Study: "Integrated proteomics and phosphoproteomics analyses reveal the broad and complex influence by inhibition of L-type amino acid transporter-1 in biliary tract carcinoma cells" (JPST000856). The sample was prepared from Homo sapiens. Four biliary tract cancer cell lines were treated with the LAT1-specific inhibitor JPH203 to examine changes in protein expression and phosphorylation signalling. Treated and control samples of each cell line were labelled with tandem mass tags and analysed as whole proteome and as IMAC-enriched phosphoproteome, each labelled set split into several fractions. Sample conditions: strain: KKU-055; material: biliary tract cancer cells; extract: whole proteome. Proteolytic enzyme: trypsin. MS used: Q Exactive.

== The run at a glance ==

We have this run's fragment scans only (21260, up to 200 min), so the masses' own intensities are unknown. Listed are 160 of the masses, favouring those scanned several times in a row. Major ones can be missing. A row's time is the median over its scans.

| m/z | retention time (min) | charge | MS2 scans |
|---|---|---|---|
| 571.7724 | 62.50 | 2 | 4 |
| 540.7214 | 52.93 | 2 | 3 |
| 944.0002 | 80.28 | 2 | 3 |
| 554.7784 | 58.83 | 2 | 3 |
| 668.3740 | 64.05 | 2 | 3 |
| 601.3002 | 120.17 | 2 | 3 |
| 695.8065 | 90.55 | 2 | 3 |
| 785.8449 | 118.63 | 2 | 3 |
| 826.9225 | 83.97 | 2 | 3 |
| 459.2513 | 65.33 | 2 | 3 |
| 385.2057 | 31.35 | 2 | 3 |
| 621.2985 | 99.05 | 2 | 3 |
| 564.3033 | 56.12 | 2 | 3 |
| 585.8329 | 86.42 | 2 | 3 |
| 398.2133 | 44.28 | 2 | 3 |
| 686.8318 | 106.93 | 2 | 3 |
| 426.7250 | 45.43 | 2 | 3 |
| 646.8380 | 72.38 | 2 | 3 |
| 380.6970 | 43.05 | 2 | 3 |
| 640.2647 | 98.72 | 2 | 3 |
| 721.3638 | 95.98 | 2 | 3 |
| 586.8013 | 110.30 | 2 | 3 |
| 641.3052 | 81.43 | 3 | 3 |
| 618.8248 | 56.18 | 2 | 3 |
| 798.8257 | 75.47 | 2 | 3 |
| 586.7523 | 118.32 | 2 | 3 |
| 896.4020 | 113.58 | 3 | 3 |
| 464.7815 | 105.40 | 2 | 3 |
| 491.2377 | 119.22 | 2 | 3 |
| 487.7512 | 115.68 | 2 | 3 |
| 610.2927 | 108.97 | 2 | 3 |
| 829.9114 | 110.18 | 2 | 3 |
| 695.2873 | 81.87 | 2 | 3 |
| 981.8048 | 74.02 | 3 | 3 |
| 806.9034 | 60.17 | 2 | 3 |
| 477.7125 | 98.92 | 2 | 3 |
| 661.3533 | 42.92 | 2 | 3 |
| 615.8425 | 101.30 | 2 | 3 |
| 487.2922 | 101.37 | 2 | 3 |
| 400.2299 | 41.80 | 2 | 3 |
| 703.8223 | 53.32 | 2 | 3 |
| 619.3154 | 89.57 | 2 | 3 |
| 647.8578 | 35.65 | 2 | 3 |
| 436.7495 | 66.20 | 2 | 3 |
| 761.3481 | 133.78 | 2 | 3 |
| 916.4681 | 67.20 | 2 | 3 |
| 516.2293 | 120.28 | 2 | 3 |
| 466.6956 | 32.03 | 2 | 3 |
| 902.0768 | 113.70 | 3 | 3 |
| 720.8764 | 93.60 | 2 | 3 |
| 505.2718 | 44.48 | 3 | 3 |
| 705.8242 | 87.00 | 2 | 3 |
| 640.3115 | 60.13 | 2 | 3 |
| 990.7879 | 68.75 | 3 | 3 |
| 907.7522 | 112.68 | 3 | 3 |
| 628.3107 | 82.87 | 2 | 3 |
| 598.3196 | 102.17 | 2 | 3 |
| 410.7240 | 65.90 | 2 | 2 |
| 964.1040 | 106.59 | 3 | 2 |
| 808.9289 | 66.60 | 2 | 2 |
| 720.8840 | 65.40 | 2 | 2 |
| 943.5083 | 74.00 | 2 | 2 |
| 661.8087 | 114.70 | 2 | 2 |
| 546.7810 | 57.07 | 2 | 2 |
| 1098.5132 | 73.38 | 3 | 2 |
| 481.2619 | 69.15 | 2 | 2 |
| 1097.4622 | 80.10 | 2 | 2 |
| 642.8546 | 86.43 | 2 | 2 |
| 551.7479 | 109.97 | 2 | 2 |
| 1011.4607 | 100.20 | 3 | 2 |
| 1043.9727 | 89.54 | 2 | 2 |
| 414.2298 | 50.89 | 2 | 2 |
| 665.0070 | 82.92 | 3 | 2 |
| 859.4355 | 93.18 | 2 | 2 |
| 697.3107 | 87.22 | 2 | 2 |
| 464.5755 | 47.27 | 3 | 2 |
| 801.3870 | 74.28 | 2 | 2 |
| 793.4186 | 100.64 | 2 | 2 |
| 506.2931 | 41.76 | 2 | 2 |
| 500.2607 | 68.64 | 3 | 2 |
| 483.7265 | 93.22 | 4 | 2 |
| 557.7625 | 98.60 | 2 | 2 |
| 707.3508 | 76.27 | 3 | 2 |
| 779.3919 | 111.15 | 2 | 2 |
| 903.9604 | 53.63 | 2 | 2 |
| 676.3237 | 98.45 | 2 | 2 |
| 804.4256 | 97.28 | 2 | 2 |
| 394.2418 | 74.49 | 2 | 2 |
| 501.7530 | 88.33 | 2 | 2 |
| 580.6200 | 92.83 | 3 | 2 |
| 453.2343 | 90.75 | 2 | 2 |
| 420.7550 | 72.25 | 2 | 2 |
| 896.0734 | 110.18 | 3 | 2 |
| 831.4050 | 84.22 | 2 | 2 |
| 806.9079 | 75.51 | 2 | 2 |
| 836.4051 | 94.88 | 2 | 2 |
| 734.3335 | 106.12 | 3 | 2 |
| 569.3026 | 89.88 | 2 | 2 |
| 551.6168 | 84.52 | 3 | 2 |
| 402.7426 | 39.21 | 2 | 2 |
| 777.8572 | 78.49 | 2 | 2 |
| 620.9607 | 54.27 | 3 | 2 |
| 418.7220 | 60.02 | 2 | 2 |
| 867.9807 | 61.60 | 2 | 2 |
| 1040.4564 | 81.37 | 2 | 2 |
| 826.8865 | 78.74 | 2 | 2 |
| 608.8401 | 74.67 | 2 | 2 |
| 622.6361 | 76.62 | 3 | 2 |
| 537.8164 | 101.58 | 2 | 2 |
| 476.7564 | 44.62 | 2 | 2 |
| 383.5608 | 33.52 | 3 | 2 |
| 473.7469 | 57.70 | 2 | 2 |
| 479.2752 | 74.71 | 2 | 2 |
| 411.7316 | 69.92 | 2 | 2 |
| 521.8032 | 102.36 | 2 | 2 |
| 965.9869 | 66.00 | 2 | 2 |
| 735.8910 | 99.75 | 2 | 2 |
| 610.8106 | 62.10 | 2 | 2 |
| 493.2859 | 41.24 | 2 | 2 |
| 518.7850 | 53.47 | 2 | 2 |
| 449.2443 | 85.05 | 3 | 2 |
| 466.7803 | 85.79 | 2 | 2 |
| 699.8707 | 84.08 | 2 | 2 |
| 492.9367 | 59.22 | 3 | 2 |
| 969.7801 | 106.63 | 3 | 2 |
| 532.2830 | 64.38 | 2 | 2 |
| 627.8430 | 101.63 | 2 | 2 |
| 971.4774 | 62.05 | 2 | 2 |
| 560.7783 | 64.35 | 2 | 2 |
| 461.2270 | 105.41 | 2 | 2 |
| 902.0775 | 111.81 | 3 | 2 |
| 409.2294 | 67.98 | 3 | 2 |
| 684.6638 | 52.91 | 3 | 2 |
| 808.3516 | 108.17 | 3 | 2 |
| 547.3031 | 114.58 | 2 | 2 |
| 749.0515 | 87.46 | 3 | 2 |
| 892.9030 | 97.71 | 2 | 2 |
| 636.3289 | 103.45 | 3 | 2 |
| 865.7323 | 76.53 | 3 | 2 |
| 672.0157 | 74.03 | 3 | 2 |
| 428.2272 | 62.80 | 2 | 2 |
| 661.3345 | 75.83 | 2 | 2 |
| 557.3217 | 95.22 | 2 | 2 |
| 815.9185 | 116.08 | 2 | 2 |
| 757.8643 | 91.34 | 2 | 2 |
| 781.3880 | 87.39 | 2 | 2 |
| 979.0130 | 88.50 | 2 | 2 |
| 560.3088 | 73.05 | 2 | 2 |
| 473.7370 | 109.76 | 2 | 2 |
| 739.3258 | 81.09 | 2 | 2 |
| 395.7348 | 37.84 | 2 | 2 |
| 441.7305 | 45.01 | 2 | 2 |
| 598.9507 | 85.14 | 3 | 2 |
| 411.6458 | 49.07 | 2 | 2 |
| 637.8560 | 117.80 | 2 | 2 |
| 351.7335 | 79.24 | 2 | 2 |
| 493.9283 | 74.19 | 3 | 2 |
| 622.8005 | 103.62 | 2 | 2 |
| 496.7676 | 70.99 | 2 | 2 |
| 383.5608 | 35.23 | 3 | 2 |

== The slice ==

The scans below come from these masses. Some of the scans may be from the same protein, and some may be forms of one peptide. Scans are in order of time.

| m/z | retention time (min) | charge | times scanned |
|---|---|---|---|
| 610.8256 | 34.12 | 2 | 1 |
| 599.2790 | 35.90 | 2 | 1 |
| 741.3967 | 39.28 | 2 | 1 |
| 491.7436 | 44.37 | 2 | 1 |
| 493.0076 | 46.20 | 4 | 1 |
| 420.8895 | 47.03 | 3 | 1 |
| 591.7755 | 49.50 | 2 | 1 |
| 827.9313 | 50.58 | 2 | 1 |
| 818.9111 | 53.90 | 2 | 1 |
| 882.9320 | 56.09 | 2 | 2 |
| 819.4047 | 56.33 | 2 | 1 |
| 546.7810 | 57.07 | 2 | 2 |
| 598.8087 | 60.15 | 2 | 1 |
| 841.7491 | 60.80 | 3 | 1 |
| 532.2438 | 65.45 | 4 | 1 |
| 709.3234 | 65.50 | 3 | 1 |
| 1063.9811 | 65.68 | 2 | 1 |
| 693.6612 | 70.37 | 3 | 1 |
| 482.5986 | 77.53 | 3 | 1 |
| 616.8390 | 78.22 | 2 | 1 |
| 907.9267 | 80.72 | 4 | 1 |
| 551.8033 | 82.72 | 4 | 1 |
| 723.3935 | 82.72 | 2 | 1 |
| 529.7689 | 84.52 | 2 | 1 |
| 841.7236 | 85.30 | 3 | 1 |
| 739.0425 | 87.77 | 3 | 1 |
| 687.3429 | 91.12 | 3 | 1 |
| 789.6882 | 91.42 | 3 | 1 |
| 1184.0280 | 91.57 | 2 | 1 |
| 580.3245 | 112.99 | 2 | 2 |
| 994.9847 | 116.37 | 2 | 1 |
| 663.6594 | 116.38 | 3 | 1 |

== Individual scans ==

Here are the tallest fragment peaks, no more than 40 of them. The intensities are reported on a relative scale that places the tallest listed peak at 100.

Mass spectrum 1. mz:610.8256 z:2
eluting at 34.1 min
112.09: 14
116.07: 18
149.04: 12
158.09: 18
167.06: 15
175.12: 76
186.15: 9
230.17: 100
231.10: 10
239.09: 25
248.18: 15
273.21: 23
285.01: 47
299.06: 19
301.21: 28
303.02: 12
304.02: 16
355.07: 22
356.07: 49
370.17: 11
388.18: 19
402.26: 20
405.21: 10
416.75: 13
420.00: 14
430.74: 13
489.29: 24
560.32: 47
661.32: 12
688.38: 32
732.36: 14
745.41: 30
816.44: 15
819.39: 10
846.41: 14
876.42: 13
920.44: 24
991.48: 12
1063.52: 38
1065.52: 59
What it could be:
- [+229.1629]-ATSAQGATER, 0.99
Source protein: Protein WWC3 (WWC3, Q9ULE0)
Ion assignments: y1+ 175.12, y3+ 405.21, y6+ 661.32, y7+ 732.36, y8+ 819.39, y9+ 920.44, b1+ 301.21, b2+ 402.26, b3+ 489.29, b4+ 560.32, b5+ 688.38, b6+ 745.41, b7+ 816.44, y1-NH3+ 158.09, y3-NH3+ 388.18, a1+ 273.21, internal TE 231.10, immonium R-NH3 112.09, whole tag 230.17

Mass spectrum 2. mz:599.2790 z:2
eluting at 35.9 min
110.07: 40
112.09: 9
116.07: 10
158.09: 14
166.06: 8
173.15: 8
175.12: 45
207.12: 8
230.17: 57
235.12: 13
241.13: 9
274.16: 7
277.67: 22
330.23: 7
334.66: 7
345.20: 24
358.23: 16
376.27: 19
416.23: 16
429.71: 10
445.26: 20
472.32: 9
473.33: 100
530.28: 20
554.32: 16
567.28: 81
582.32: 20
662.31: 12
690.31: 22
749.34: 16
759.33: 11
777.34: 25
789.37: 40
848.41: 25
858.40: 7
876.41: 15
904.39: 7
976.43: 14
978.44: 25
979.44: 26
What it could be:
- [+229.1629]-DANC[+57.0215]SVM[+15.9949]R, 0.99
Source protein: Transportin-3 (TNPO3, Q9Y5L0)
Ion assignments: y1+ 175.12, b1+ 345.20, b2+ 416.23, b3+ 530.28, b4+ 690.31, b5+ 777.34, b6+ 876.41, y1-NH3+ 158.09, y7-CH4SO+ 789.37, b5-H2O+ 759.33, b6-H2O+ 858.40, a4+ 662.31, a5+ 749.34, a6+ 848.41, precursor-CH4SO++ 567.28, immonium R-NH3 112.09, whole tag 230.17

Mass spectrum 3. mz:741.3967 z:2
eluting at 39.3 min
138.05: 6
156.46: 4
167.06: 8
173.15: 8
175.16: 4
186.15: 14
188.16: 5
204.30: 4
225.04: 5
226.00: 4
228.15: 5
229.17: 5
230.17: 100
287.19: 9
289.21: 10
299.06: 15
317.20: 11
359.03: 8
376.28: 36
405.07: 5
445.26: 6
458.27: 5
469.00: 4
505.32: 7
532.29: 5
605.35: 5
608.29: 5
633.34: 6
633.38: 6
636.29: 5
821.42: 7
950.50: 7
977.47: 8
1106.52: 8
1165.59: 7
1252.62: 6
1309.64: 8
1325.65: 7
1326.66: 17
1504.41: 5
What it could be:
- [+229.1629]-SQSTSEQEK[+229.1629], 0.99
Source protein: Breakpoint cluster region protein (BCR, P11274)
Ion assignments: y1+ 376.28, y2+ 505.32, y3+ 633.38, y6+ 950.50, y8+ 1165.59, b1+ 317.20, b2+ 445.26, b3+ 532.29, b4+ 633.34, b7+ 977.47, b8+ 1106.52, a1+ 289.21, a4+ 605.35, whole tag 230.17

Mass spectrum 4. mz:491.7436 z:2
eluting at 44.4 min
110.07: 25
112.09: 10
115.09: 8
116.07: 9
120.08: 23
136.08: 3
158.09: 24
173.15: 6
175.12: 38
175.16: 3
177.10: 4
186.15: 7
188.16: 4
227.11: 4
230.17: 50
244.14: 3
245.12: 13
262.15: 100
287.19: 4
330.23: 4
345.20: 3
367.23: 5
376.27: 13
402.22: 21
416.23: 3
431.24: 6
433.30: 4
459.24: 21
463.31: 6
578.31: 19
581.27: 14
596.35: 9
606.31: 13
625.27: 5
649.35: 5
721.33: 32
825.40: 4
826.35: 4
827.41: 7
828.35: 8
What it could be:
- [+229.1629]-GDGFDSR, 0.99
Source protein: SERPINE1 mRNA-binding protein 1 (SERBP1, Q8NC51)
Ion assignments: y1+ 175.12, y2+ 262.15, y5+ 581.27, b1+ 287.19, b2+ 402.22, b3+ 459.24, b4+ 606.31, b5+ 721.33, y1-NH3+ 158.09, y2-H2O+ 244.14, y2-NH3+ 245.12, a3+ 431.24, a4+ 578.31, immonium R-NH3 112.09, immonium F 120.08, whole tag 230.17

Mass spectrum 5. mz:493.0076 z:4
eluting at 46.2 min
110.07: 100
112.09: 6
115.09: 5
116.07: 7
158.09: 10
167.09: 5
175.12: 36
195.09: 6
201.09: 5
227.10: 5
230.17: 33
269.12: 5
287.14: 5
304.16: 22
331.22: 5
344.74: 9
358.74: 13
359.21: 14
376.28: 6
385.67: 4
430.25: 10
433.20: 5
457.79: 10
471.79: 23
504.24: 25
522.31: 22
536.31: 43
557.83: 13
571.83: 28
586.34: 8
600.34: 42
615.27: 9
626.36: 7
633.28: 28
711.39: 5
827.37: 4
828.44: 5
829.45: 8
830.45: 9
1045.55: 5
What it could be:
- [+229.1629]-EK[+229.1629]PEEAGHEAEER, 0.99
Source protein: Midasin (MDN1, Q9NU22)
Ion assignments: y1+ 175.12, y2+ 304.16, y3+ 433.20, y4+ 504.24, y5+ 633.28, y6++ 385.67, y7+ 827.37, b1+ 359.21, b2++ 358.74, b4++ 471.79, b5++ 536.31, b6++ 571.83, b7++ 600.34, y1-NH3+ 158.09, y2-NH3+ 287.14, y5-H2O+ 615.27, a1+ 331.22, internal GH-CO 167.09, internal GH 195.09, internal EA 201.09, internal PE 227.10, immonium H 110.07, immonium R-NH3 112.09, whole tag 230.17

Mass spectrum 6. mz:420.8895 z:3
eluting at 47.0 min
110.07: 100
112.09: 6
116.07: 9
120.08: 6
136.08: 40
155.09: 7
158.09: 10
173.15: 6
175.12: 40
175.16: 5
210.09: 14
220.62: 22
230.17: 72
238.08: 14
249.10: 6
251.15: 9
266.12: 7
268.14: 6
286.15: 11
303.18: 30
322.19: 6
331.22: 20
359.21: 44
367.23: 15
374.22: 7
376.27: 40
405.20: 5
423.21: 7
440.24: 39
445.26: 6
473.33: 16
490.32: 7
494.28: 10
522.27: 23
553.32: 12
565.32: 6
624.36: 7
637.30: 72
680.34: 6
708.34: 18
What it could be:
- [+229.1629]-EYN[+0.9840]ALHQR, 0.99
Source protein: C-Jun-amino-terminal kinase-interacting protein 4 (SPAG9, O60271) (or a close relative)
Ion assignments: y1+ 175.12, y2+ 303.18, y3+ 440.24, y3++ 220.62, y4+ 553.32, y5+ 624.36, b1+ 359.21, b2+ 522.27, b3+ 637.30, b4+ 708.34, y1-NH3+ 158.09, y2-NH3+ 286.15, y3-NH3+ 423.21, a1+ 331.22, a2+ 494.28, a4+ 680.34, internal LH 251.15, internal HQ 266.12, internal ALH 322.19, immonium H 110.07, immonium R-NH3 112.09, immonium Y 136.08, whole tag 230.17

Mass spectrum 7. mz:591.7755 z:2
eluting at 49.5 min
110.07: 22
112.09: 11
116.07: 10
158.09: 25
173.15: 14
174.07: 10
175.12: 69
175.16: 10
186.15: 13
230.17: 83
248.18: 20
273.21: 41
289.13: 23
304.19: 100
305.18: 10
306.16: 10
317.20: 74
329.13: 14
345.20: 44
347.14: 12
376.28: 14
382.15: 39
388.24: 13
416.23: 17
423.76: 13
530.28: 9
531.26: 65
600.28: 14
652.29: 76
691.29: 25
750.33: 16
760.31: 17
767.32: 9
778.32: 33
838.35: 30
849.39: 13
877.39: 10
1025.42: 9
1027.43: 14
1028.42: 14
Relative to scan 2, this peptide measures about 15.01 Da lighter. Recurring here: that scan's b1+, b2+ and y1+.
What it could be:
- [+229.1629]-DAN[+0.9840]C[+57.0215]SVMR, 0.99
Source protein: Transportin-3 (TNPO3, Q9Y5L0)
Ion assignments: y1+ 175.12, y2+ 306.16, y5+ 652.29, y6+ 767.32, y7+ 838.35, b1+ 345.20, b2+ 416.23, b3+ 531.26, b4+ 691.29, b5+ 778.32, b6+ 877.39, y1-NH3+ 158.09, y2-NH3+ 289.13, b5-H2O+ 760.31, a1+ 317.20, a2+ 388.24, a6+ 849.39, internal C[+57.0215]SV-H2O 329.13, internal C[+57.0215]SV 347.14, immonium R-NH3 112.09, whole tag 230.17

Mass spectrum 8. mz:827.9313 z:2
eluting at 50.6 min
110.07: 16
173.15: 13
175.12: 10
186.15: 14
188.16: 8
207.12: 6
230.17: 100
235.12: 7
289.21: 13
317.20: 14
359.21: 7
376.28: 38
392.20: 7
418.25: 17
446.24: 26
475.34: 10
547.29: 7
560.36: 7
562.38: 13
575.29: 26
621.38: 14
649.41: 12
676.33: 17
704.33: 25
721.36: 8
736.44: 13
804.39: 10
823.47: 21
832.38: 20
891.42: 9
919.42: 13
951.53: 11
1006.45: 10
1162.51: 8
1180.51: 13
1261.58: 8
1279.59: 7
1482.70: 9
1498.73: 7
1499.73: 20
What it could be:
- [+229.1629]-SEEEQSSSSVK[+229.1629], 0.99
Source protein: Heterogeneous nuclear ribonucleoproteins C1/C2 (HNRNPC, P07910)
Ion assignments: y1+ 376.28, y2+ 475.34, y3+ 562.38, y4+ 649.41, y5+ 736.44, y6+ 823.47, y7+ 951.53, b1+ 317.20, b2+ 446.24, b3+ 575.29, b4+ 704.33, b5+ 832.38, b6+ 919.42, b7+ 1006.45, b9+ 1180.51, b10+ 1279.59, b9-H2O+ 1162.51, b10-H2O+ 1261.58, a1+ 289.21, a2+ 418.25, a3+ 547.29, a4+ 676.33, a5+ 804.39, a6+ 891.42, whole tag 230.17

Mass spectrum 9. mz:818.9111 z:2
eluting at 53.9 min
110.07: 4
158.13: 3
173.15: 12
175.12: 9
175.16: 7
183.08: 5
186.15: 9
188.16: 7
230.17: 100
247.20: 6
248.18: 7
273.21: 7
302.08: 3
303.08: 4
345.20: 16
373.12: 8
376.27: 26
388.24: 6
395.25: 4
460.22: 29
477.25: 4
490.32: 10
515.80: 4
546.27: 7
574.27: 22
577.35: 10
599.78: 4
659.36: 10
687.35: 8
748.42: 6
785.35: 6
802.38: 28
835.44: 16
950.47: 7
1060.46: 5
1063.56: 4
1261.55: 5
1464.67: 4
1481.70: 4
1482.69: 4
What it could be:
- [+229.1629]-DDNLDSGNSNK[+229.1629], 0.99
Source protein: Midasin (MDN1, Q9NU22)
Ion assignments: y1+ 376.27, y2+ 490.32, y3+ 577.35, y5+ 748.42, y6+ 835.44, y7+ 950.47, y8+ 1063.56, b1+ 345.20, b2+ 460.22, b3+ 574.27, b4+ 687.35, b5+ 802.38, b8+ 1060.46, b10+ 1261.55, b5-NH3+ 785.35, a3+ 546.27, a4+ 659.36, whole tag 230.17

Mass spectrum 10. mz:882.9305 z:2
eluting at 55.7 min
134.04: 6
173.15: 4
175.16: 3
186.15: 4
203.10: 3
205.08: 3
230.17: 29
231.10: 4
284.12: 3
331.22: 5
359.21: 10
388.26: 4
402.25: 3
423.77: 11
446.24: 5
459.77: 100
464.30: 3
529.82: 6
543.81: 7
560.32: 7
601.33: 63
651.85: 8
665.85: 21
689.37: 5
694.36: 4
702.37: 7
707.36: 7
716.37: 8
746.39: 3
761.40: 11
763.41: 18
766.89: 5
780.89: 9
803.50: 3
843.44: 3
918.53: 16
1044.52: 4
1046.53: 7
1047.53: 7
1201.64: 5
What it could be:
- [+229.1629]-ESK[+229.1629]DPADETEAD, 0.99
Source protein: Stathmin (STMN1, P16949)
Ion assignments: y1+ 134.04, y2+ 205.08, b1+ 359.21, b2+ 446.24, b3+ 803.50, b4+ 918.53, b6++ 543.81, b7+ 1201.64, b7++ 601.33, b8++ 665.85, b9++ 716.37, b10++ 780.89, b9-H2O++ 707.36, a1+ 331.22, internal DPA 284.12, internal SK[+229.1629]D 560.32, whole tag 230.17

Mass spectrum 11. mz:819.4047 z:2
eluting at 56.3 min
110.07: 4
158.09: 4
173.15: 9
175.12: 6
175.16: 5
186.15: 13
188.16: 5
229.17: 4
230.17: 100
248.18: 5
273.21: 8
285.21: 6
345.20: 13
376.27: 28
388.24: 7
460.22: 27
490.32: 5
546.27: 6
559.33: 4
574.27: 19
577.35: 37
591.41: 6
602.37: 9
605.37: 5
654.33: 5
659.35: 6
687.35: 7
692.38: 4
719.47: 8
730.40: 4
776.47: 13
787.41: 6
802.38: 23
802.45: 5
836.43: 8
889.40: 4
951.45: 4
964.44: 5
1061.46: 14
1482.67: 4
Against scan 9, the neutral mass is about 0.99 Da heavier. The peaks in common include that scan's b1+, b2+, b3+, b4+, b5+, y1+, y2+ and y3+. Shifted by that mass: scan 9's b8+ to 1061.46, y6+ to 836.43, y7+ to 951.45.
What it could be:
- [+229.1629]-DDNLDSGN[+0.9840]SNK[+229.1629], 0.99
Source protein: Midasin (MDN1, Q9NU22)
Ion assignments: y1+ 376.27, y2+ 490.32, y3+ 577.35, y4+ 692.38, y6+ 836.43, y7+ 951.45, b1+ 345.20, b2+ 460.22, b3+ 574.27, b4+ 687.35, b5+ 802.38, b6+ 889.40, b8+ 1061.46, a3+ 546.27, a4+ 659.35, whole tag 230.17

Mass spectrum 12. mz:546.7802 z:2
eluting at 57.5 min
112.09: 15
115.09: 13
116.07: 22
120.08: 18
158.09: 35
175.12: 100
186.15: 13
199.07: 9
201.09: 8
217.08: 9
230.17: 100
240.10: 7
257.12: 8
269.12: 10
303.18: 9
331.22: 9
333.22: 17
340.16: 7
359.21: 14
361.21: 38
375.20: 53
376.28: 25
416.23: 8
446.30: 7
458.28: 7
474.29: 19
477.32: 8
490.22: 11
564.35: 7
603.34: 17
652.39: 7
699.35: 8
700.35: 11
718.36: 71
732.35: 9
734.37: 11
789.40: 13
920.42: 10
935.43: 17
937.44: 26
What it could be:
- [+229.1629]-MIEDAER, 0.99
Source protein: Cystathionine beta-synthase (CBS, P35520)
Ion assignments: y1+ 175.12, y3+ 375.20, y4+ 490.22, y6+ 732.35, b1+ 361.21, b2+ 474.29, b3+ 603.34, b4+ 718.36, b5+ 789.40, y1-NH3+ 158.09, b4-H2O+ 700.35, a1+ 333.22, a2+ 446.30, internal AE 201.09, immonium R-NH3 112.09, whole tag 230.17

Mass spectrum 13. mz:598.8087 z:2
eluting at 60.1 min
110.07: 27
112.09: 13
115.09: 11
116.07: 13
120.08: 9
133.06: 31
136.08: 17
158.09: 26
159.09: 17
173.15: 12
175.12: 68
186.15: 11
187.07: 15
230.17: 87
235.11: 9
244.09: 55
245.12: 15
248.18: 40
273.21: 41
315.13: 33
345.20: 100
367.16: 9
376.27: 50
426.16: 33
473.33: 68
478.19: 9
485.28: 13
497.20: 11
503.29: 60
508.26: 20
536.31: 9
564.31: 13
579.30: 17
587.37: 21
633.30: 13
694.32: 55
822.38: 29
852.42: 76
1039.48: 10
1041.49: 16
What it could be:
- [+229.1629]-N[+0.9840]YADQISR, 0.99
Source protein: C-Jun-amino-terminal kinase-interacting protein 4 (SPAG9, O60271) (or a close relative)
Ion assignments: y1+ 175.12, y4+ 503.29, y7+ 852.42, b1+ 345.20, b2+ 508.26, b3+ 579.30, b4+ 694.32, b5+ 822.38, y1-NH3+ 158.09, y2-NH3+ 245.12, y4-H2O+ 485.28, internal AD 187.07, internal YA 235.11, internal DQ 244.09, internal ADQ 315.13, internal YADQ 478.19, immonium R-NH3 112.09, immonium Y 136.08, whole tag 230.17

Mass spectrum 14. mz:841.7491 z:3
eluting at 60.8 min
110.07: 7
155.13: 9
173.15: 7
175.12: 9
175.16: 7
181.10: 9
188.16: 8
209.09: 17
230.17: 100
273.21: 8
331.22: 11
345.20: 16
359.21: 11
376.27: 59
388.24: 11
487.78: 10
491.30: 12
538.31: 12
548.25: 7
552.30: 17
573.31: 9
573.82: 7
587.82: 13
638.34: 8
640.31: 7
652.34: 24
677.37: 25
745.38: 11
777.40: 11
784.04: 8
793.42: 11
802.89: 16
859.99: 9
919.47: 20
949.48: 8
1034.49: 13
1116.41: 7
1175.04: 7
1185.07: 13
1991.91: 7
What it could be:
- [+229.1629]-EEK[+229.1629]EEAEADDGGQGEDK[+229.1629], 0.99
Source protein: Midasin (MDN1, Q9NU22)
Ion assignments: y1+ 376.27, y2+ 491.30, y4+ 677.37, y7+ 919.47, y8+ 1034.49, b1+ 359.21, b4++ 487.78, b5++ 552.30, b6++ 587.82, b7++ 652.34, b9++ 745.38, b10++ 802.89, a1+ 331.22, whole tag 230.17

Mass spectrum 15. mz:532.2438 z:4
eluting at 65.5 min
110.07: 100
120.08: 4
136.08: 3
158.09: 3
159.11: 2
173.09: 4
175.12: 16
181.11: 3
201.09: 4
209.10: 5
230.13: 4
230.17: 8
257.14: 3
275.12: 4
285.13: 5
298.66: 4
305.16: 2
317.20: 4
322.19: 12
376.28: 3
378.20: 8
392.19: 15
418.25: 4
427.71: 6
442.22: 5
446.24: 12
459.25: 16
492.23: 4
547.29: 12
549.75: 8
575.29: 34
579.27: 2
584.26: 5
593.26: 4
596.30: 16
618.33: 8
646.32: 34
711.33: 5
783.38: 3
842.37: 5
What it could be:
- [+229.1629]-SEEAHAEDSVMDHHFR, 0.99
Source protein: SERPINE1 mRNA-binding protein 1 (SERBP1, Q8NC51)
Ion assignments: y1+ 175.12, y2+ 322.19, y3+ 459.25, y3++ 230.13, y4+ 596.30, y4++ 298.66, y5+ 711.33, y6+ 842.37, b1+ 317.20, b2+ 446.24, b3+ 575.29, b4+ 646.32, b5+ 783.38, b5++ 392.19, b6++ 427.71, b7++ 492.23, b8++ 549.75, b9++ 593.26, y1-NH3+ 158.09, y2-NH3+ 305.16, y3-NH3+ 442.22, y4-NH3+ 579.27, b9-H2O++ 584.26, a2+ 418.25, a3+ 547.29, a4+ 618.33, internal EA-CO 173.09, internal AH-CO 181.11, internal EA 201.09, internal AH 209.10, internal HF-CO 257.14, internal HH 275.12, internal HF 285.13, immonium H 110.07, immonium F 120.08, whole tag 230.17

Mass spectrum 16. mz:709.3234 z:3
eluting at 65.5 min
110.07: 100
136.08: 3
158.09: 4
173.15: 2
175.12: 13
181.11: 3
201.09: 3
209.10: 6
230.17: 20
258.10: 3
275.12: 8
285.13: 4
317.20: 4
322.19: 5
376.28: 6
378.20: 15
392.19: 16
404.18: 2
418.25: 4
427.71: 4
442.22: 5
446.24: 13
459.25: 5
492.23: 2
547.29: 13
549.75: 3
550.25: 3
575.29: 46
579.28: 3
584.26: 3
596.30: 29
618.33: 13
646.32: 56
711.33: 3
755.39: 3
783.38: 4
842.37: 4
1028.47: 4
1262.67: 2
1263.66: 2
The same neutral mass as scan 15, at another charge and at about the same time. Recurring here: that scan's b7++, b8++, y1+, y2+, y3+, y4+, y5+ and y6+.
What it could be:
- [+229.1629]-SEEAHAEDSVMDHHFR, 0.99
Source protein: SERPINE1 mRNA-binding protein 1 (SERBP1, Q8NC51)
Ion assignments: y1+ 175.12, y2+ 322.19, y3+ 459.25, y4+ 596.30, y5+ 711.33, y6+ 842.37, y8+ 1028.47, b1+ 317.20, b2+ 446.24, b3+ 575.29, b4+ 646.32, b5+ 783.38, b5++ 392.19, b6++ 427.71, b7++ 492.23, b8++ 549.75, y1-NH3+ 158.09, y3-NH3+ 442.22, y4-NH3+ 579.28, b9-H2O++ 584.26, a2+ 418.25, a3+ 547.29, a4+ 618.33, a5+ 755.39, internal AH-CO 181.11, internal EA 201.09, internal AH 209.10, internal HH 275.12, internal HF 285.13, immonium H 110.07, whole tag 230.17, b8++ iso1 550.25

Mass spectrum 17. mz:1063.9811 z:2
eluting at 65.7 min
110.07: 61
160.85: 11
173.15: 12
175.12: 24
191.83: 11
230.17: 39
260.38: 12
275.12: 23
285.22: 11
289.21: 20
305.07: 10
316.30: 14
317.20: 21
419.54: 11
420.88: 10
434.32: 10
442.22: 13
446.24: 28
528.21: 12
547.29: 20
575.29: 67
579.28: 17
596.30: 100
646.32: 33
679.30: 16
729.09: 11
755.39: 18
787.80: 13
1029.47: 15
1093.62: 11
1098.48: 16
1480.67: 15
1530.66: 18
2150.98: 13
What it could be:
- [+229.1629]-SEEAHAEDSVMDHHFR isolated at M+1, 0.85
Source protein: SERPINE1 mRNA-binding protein 1 (SERBP1, Q8NC51)
Ion assignments: y1+ 175.12, y4+ 596.30, b1+ 317.20, b2+ 446.24, b3+ 575.29, b4+ 646.32, b8+ 1098.48, b12+ 1530.66, y3-NH3+ 442.22, y4-NH3+ 579.28, a1+ 289.21, a3+ 547.29, internal HH 275.12, immonium H 110.07, whole tag 230.17

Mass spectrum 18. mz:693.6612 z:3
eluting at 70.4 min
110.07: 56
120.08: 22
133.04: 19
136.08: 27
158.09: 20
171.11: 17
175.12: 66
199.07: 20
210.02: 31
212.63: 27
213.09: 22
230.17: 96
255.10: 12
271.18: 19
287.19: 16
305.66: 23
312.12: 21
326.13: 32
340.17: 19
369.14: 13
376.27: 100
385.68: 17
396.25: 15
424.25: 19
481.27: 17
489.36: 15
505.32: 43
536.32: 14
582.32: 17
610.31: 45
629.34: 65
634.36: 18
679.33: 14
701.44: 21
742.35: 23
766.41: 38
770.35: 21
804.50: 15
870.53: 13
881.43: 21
What it could be:
- [+229.1629]-GHGEC[+57.0215]PTTEN[+0.9840]TETFIR, 0.99
Source protein: mRNA-capping enzyme (RNGTT, O60942)
Ion assignments: y1+ 175.12, y4+ 536.32, y6+ 766.41, y7+ 881.43, b1+ 287.19, b2+ 424.25, b2++ 212.63, b3+ 481.27, b4+ 610.31, b4++ 305.66, b5+ 770.35, b5++ 385.68, y1-NH3+ 158.09, y2-NH3+ 271.18, a2+ 396.25, a4+ 582.32, a5+ 742.35, immonium H 110.07, immonium F 120.08, immonium C(cam) 133.04, whole tag 230.17

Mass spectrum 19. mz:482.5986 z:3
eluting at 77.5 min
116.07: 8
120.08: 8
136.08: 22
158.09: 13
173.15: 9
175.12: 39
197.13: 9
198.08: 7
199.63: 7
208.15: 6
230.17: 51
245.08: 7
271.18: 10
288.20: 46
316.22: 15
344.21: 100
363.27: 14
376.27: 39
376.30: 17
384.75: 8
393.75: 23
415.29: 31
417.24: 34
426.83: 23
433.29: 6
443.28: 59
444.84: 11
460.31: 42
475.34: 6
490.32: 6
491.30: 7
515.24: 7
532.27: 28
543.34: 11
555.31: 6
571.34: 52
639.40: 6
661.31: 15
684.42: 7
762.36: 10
What it could be:
- [+229.1629]-NVQLTEN[+0.9840]EIR, 0.99
Source protein: Serine/threonine-protein phosphatase PP1-alpha catalytic subunit (PPP1CA, P62136)
Ion assignments: y1+ 175.12, y2+ 288.20, y3+ 417.24, y4+ 532.27, y5+ 661.31, y6+ 762.36, b1+ 344.21, b2+ 443.28, b3+ 571.34, b4+ 684.42, y1-NH3+ 158.09, y2-NH3+ 271.18, y4-NH3+ 515.24, a1+ 316.22, a2+ 415.29, a3+ 543.34, internal EN[+0.9840] 245.08, whole tag 230.17

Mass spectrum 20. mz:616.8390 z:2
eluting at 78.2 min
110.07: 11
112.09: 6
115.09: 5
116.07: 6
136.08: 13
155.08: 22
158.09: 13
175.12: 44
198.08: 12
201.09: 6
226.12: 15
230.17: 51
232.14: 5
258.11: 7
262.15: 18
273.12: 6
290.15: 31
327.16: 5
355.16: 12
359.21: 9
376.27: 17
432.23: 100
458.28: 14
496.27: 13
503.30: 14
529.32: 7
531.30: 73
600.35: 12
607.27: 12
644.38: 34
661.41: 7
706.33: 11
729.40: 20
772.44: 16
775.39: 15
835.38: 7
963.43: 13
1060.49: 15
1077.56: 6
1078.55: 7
What it could be:
- [+229.1629]-IN[+0.9840]AAEIESR, 0.98
Source protein: Tyrosine-protein phosphatase non-receptor type 11 (PTPN11, Q06124)
Ion assignments: y1+ 175.12, y2+ 262.15, y7+ 775.39, b2+ 458.28, b3+ 529.32, b4+ 600.35, b5+ 729.40, y1-NH3+ 158.09, internal N[+0.9840]AA 258.11, immonium R-NH3 112.09, whole tag 230.17

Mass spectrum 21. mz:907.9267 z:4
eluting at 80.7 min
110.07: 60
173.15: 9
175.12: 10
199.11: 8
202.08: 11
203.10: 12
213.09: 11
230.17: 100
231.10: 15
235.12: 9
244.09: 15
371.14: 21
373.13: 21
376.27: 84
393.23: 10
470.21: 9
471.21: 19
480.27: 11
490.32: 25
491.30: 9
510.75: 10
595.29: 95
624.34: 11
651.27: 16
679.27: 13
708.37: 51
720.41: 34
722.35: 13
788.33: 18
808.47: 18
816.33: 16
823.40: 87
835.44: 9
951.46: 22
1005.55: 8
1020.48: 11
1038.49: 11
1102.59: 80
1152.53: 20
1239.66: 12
What it could be:
- [+229.1629]-YSDLDQSNVTEETPEGEEHHPVADTENK[+229.1629], 0.99
Source protein: SERPINE1 mRNA-binding protein 1 (SERBP1, Q8NC51)
Ion assignments: y1+ 376.27, y2+ 490.32, y4+ 720.41, y5+ 835.44, y7+ 1005.55, y8+ 1102.59, y9+ 1239.66, b1+ 393.23, b2+ 480.27, b3+ 595.29, b4+ 708.37, b5+ 823.40, b6+ 951.46, b7+ 1038.49, b8+ 1152.53, b7-H2O+ 1020.48, internal TP 199.11, internal SN 202.08, internal TE-CO 203.10, internal TE-H2O 213.09, internal TE 231.10, internal HP 235.12, internal DQ 244.09, internal PEGEEH 679.27, immonium H 110.07, whole tag 230.17

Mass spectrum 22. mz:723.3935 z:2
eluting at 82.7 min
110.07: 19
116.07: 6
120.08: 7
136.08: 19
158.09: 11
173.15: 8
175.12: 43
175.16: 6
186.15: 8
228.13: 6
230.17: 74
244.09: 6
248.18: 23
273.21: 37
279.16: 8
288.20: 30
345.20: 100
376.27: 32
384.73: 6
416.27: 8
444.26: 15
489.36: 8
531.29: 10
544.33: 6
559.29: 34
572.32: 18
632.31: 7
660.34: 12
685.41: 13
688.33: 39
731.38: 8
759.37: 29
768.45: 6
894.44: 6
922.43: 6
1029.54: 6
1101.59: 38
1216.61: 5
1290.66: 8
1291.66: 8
What it could be:
- [+229.1629]-N[+0.9840]VQLTENEIR, 0.99
Source protein: Serine/threonine-protein phosphatase PP1-alpha catalytic subunit (PPP1CA, P62136)
Ion assignments: y1+ 175.12, y2+ 288.20, y4+ 531.29, y5+ 660.34, y9+ 1101.59, b1+ 345.20, b2+ 444.26, b3+ 572.32, b4+ 685.41, b7+ 1029.54, y1-NH3+ 158.09, b5-H2O+ 768.45, a2+ 416.27, a3+ 544.33, internal VQ 228.13, internal EN 244.09, whole tag 230.17

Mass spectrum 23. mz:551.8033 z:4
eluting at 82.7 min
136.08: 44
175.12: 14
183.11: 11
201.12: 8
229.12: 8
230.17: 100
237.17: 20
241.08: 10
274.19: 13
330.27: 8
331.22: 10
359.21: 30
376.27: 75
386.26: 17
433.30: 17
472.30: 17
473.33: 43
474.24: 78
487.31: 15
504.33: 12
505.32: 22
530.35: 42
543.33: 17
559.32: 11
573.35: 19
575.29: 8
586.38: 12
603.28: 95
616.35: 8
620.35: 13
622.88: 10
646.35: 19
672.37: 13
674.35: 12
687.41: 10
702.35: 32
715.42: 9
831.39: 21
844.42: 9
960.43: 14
What it could be:
- [+229.1629]-EN[+0.9840]EVEEVK[+229.1629]EEGPK[+229.1629], 0.99
Source protein: SERPINE1 mRNA-binding protein 1 (SERBP1, Q8NC51)
Ion assignments: y1+ 376.27, y2+ 473.33, y2++ 237.17, y3+ 530.35, y6++ 573.35, y7++ 622.88, y8++ 687.41, b1+ 359.21, b2+ 474.24, b3+ 603.28, b4+ 702.35, b5+ 831.39, b6+ 960.43, a1+ 331.22, a3+ 575.29, a4+ 674.35, internal EV-CO 201.12, internal EV 229.12, internal K[+229.1629]E 487.31, internal EVK[+229.1629] 586.38, internal K[+229.1629]EE 616.35, internal EEVK[+229.1629] 715.42, whole tag 230.17

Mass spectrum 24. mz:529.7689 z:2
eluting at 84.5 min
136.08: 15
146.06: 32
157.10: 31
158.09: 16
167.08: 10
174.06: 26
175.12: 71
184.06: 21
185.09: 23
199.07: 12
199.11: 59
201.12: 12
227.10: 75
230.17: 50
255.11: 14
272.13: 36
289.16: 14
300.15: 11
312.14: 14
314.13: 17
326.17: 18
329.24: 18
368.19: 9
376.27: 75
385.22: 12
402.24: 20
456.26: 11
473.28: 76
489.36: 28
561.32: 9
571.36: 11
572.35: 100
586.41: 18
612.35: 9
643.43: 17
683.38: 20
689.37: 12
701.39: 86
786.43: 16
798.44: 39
What it could be:
- [+42.0106]-MSPEVALNR, 0.99
Source protein: BRISC and BRCA1-A complex member 2 (BABAM2, Q9NXR7)
Ion assignments: y1+ 175.12, y2+ 289.16, y3+ 402.24, y4+ 473.28, y5+ 572.35, y6+ 701.39, y7+ 798.44, b1+ 174.06, y1-NH3+ 158.09, y2-NH3+ 272.13, y3-NH3+ 385.22, y4-NH3+ 456.26, y6-H2O+ 683.38, a1+ 146.06, internal SP-CO 157.10, internal SP-H2O 167.08, internal SP 185.09, internal PE-CO 199.11, internal PE 227.10, internal EVA 300.15, internal SPE 314.13, internal PEV 326.17

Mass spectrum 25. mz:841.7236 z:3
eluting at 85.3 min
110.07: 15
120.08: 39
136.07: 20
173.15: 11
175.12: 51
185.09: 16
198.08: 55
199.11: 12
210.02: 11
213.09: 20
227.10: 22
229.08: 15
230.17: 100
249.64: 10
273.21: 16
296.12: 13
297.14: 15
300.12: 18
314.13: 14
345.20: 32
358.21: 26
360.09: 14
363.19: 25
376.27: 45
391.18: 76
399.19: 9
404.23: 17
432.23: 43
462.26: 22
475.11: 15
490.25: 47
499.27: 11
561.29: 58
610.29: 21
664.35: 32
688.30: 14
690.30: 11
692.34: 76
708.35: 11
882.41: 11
What it could be:
- [+229.1629]-DSPYPESSPDMEEDLSPSRR, 0.90
Source protein: Adhesion G protein-coupled receptor L2 (ADGRL2, O95490)
Ion assignments: y1+ 175.12, y6++ 358.21, y10++ 610.29, b1+ 345.20, b2+ 432.23, b4+ 692.34, y4-NH3++ 249.64, a2+ 404.23, a4+ 664.35, internal PES-H2O 296.12, internal SPD 300.12, internal PES 314.13, immonium Y 136.07, whole tag 230.17

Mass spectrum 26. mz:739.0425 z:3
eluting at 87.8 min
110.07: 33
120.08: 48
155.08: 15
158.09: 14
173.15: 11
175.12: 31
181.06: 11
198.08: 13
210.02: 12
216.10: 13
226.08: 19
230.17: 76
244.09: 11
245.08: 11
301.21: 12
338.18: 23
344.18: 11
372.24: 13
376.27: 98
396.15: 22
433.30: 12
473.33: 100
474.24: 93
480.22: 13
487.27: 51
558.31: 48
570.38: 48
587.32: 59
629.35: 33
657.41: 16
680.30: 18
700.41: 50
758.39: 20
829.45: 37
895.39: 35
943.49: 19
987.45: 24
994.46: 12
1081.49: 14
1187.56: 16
What it could be:
- [+229.1629]-EDILENEDEQNSPPK[+229.1629], 0.99
Source protein: Sister chromatid cohesion protein PDS5 homolog B (PDS5B, Q9NTI5)
Ion assignments: y1+ 376.27, y2+ 473.33, y3+ 570.38, y4+ 657.41, b2+ 474.24, b3+ 587.32, b4+ 700.41, b5+ 829.45, b6+ 943.49, b8+ 1187.56, internal EN-CO 216.10, internal EN-H2O 226.08, internal EN 244.09, internal ED 245.08, whole tag 230.17

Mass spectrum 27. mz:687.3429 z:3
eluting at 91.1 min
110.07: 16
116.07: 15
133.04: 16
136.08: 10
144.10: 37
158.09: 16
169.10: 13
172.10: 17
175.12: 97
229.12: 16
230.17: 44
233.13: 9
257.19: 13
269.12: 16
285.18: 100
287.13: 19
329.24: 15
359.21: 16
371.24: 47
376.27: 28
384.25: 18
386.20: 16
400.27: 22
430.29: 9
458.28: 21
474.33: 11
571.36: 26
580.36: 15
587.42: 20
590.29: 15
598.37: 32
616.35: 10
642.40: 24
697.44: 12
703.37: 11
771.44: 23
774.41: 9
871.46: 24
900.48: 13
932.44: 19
What it could be:
- [+229.1629]-EVLAEEEC[+57.0215]PALGTQER, 0.99
Source protein: Zinc finger protein 316 (ZNF316, A6NFI3)
Ion assignments: y1+ 175.12, y5+ 590.29, y6+ 703.37, y7+ 774.41, y8+ 871.46, b1+ 359.21, b2+ 458.28, b3+ 571.36, b4+ 642.40, b5+ 771.44, b6+ 900.48, y1-NH3+ 158.09, y2-NH3+ 287.13, a2+ 430.29, immonium C(cam) 133.04, whole tag 230.17

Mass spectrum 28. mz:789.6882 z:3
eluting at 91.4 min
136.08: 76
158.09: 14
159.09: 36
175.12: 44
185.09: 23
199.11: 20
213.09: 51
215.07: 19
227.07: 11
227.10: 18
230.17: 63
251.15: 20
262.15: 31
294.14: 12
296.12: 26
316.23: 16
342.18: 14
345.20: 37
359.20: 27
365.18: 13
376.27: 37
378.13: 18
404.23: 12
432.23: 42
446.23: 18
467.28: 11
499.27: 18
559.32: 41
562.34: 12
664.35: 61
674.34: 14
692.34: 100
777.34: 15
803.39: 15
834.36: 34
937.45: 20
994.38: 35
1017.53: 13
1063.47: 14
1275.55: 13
Against scan 25, this peptide measures about 156.11 Da lighter. Recurring here: scan 25's b1+, b2+, b4+ and y1+.
What it could be:
- [+229.1629]-DSPYPESSPDMEEDLSPSR, 0.99
Source protein: Adhesion G protein-coupled receptor L2 (ADGRL2, O95490)
Ion assignments: y1+ 175.12, y2+ 262.15, y3+ 359.20, y4+ 446.23, y5+ 559.32, y6+ 674.34, y7+ 803.39, y9+ 1063.47, y11+ 1275.55, b1+ 345.20, b2+ 432.23, b4+ 692.34, y1-NH3+ 158.09, y3-NH3+ 342.18, a2+ 404.23, a4+ 664.35, internal SP 185.09, internal PE-CO 199.11, internal PD 213.09, internal PE 227.10, immonium Y 136.08, whole tag 230.17

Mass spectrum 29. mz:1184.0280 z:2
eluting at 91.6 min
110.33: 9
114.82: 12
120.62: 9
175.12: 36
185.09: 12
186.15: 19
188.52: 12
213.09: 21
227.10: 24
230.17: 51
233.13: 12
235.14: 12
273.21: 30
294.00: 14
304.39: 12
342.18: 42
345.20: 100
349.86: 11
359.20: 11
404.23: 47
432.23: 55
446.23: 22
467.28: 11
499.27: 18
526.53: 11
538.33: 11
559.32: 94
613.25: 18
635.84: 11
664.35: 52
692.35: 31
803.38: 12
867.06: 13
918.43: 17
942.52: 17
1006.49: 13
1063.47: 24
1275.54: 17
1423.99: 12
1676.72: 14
Same neutral mass as scan 28, at another charge and at about the same time. Shared peaks include that scan's b4+, y1+, y3+, y4+, y5+, y7+, y9+ and y11+.
What it could be:
- [+229.1629]-DSPYPESSPDMEEDLSPSR, 0.99
Source protein: Adhesion G protein-coupled receptor L2 (ADGRL2, O95490)
Ion assignments: y1+ 175.12, y3+ 359.20, y4+ 446.23, y5+ 559.32, y7+ 803.38, y9+ 1063.47, y11+ 1275.54, b1+ 345.20, b2+ 432.23, b4+ 692.35, b6+ 918.43, y3-NH3+ 342.18, a2+ 404.23, a4+ 664.35, internal SP 185.09, internal PD 213.09, internal PE 227.10, internal PESSPD 613.25, whole tag 230.17

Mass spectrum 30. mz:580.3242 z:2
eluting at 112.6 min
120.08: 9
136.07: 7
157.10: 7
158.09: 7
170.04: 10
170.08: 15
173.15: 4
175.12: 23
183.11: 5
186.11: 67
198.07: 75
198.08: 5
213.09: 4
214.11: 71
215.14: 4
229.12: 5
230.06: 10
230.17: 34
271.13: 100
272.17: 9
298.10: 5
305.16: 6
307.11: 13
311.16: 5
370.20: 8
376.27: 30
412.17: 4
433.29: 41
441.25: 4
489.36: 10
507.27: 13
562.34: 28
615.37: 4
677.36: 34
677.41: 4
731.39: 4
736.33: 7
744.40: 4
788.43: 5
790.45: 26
What it could be: unassigned

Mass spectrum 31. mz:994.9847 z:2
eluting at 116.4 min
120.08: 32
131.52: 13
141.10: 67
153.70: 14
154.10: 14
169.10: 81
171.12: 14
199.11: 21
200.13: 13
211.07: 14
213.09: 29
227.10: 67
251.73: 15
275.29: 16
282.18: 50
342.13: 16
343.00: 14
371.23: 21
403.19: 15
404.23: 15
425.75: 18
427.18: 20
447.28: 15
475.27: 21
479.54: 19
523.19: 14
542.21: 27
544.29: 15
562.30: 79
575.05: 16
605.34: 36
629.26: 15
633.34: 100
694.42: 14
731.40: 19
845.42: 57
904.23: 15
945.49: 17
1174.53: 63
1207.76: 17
What it could be:
- [+229.1629]-SSASAPDVDDPEAFPALA, 0.90
Source protein: SERPINE1 mRNA-binding protein 1 (SERBP1, Q8NC51)
Ion assignments: y4+ 371.23, b2+ 404.23, b3+ 475.27, b4+ 562.30, b5+ 633.34, b7+ 845.42, b10+ 1174.53, b4-H2O+ 544.29, a3+ 447.28, a5+ 605.34, internal PAL 282.18, internal DPE 342.13, internal PDVD 427.18, internal PDVDD 542.21, immonium F 120.08

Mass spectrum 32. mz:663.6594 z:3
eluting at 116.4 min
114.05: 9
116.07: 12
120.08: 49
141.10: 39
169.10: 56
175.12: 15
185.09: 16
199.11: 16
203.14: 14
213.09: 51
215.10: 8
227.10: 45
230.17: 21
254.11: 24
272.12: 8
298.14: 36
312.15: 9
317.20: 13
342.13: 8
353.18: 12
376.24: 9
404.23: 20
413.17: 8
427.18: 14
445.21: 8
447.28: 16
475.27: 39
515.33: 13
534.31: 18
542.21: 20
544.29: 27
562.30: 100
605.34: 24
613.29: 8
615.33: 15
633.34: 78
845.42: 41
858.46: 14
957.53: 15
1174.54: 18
Same neutral mass as scan 31, in a different charge state and at about the same time. Shared peaks include scan 31's b2+, b3+, b4+, b5+, b7+ and b10+.
What it could be:
- [+229.1629]-SSASAPDVDDPEAFPALA, 0.90
Source protein: SERPINE1 mRNA-binding protein 1 (SERBP1, Q8NC51)
Ion assignments: y2+ 203.14, b1+ 317.20, b2+ 404.23, b3+ 475.27, b4+ 562.30, b5+ 633.34, b7+ 845.42, b10+ 1174.54, b4-H2O+ 544.29, b5-H2O+ 615.33, a2+ 376.24, a3+ 447.28, a4+ 534.31, a5+ 605.34, internal AP-CO 141.10, internal AP 169.10, internal PD-CO 185.09, internal PE-CO 199.11, internal PD 213.09, internal DV 215.10, internal PE 227.10, internal PEA 298.14, internal PDV 312.15, internal DPE 342.13, internal DPEA 413.17, internal PDVD 427.18, internal PEAF 445.21, internal PDVDD 542.21, immonium F 120.08, whole tag 230.17

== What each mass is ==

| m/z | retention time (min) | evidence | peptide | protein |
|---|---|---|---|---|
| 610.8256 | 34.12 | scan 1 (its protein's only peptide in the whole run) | [+229.1629]-ATSAQGATER | WWC3 (rests on one peptide) |
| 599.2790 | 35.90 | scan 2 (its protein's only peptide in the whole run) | [+229.1629]-DANC[+57.0215]SVM[+15.9949]R | TNPO3 (rests on one peptide) |
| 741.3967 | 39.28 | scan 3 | [+229.1629]-SQSTSEQEK[+229.1629] | BCR |
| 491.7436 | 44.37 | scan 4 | [+229.1629]-GDGFDSR | SERBP1 |
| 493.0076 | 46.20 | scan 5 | [+229.1629]-EK[+229.1629]PEEAGHEAEER | MDN1 |
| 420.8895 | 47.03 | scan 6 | [+229.1629]-EYN[+0.9840]ALHQR | SPAG9 (or a close relative) |
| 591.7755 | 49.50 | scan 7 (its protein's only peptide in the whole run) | [+229.1629]-DAN[+0.9840]C[+57.0215]SVMR | TNPO3 (rests on one peptide) |
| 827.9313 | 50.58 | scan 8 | [+229.1629]-SEEEQSSSSVK[+229.1629] | HNRNPC |
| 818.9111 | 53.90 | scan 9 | [+229.1629]-DDNLDSGNSNK[+229.1629] | MDN1 |
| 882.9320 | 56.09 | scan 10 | [+229.1629]-ESK[+229.1629]DPADETEAD | STMN1 |
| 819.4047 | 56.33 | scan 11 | [+229.1629]-DDNLDSGN[+0.9840]SNK[+229.1629] | MDN1 |
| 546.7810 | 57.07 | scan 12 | [+229.1629]-MIEDAER | CBS |
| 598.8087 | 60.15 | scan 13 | [+229.1629]-N[+0.9840]YADQISR | SPAG9 (or a close relative) |
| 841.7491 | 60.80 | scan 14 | [+229.1629]-EEK[+229.1629]EEAEADDGGQGEDK[+229.1629] | MDN1 |
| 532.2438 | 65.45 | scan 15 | [+229.1629]-SEEAHAEDSVMDHHFR | SERBP1 |
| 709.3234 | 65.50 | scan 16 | [+229.1629]-SEEAHAEDSVMDHHFR | SERBP1 |
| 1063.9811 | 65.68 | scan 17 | [+229.1629]-SEEAHAEDSVMDHHFR isolated at M+1 | SERBP1 |
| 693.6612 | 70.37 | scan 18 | [+229.1629]-GHGEC[+57.0215]PTTEN[+0.9840]TETFIR | RNGTT |
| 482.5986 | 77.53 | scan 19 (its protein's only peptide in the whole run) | [+229.1629]-NVQLTEN[+0.9840]EIR | PPP1CA (rests on one peptide) |
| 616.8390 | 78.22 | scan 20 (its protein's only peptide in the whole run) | [+229.1629]-IN[+0.9840]AAEIESR | PTPN11 (rests on one peptide) |
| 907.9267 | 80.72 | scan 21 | [+229.1629]-YSDLDQSNVTEETPEGEEHHPVADTENK[+229.1629] | SERBP1 |
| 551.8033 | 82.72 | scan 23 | [+229.1629]-EN[+0.9840]EVEEVK[+229.1629]EEGPK[+229.1629] | SERBP1 |
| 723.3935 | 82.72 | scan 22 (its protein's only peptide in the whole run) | [+229.1629]-N[+0.9840]VQLTENEIR | PPP1CA (rests on one peptide) |
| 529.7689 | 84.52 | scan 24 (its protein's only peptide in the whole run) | [+42.0106]-MSPEVALNR | BABAM2 (rests on one peptide) |
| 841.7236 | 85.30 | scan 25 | [+229.1629]-DSPYPESSPDMEEDLSPSRR | ADGRL2 |
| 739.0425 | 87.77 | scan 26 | [+229.1629]-EDILENEDEQNSPPK[+229.1629] | PDS5B |
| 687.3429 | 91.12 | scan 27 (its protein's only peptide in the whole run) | [+229.1629]-EVLAEEEC[+57.0215]PALGTQER | ZNF316 (rests on one peptide) |
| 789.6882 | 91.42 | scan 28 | [+229.1629]-DSPYPESSPDMEEDLSPSR | ADGRL2 |
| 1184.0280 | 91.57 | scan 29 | [+229.1629]-DSPYPESSPDMEEDLSPSR | ADGRL2 |
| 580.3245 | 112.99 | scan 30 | unlabelled | - |
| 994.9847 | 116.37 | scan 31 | [+229.1629]-SSASAPDVDDPEAFPALA | SERBP1 |
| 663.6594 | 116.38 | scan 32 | [+229.1629]-SSASAPDVDDPEAFPALA | SERBP1 |

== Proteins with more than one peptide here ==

- Scans 4, 15, 16, 17, 21, 23, 31 and 32: 5 peptides of SERPINE1 mRNA-binding protein 1 (SERBP1, Q8NC51). These scans cover residues 182-188, 246-286, 330-345 and 391-408 of its 408 residues.
- Scans 5, 9, 11 and 14: 3 peptides of Midasin (MDN1, Q9NU22). These scans cover residues 4813-4823, 4832-4848 and 4913-4925 of its 5596 residues.
- Scans 6 and 13: 2 peptides of C-Jun-amino-terminal kinase-interacting protein 4 (SPAG9, O60271). These scans cover residues 137-144 and 155-162 of its 1321 residues. Each could also come from a close relative.
- Scans 25, 28 and 29: 2 peptides of Adhesion G protein-coupled receptor L2 (ADGRL2, O95490). These scans cover residues 1380-1399 of its 1459 residues.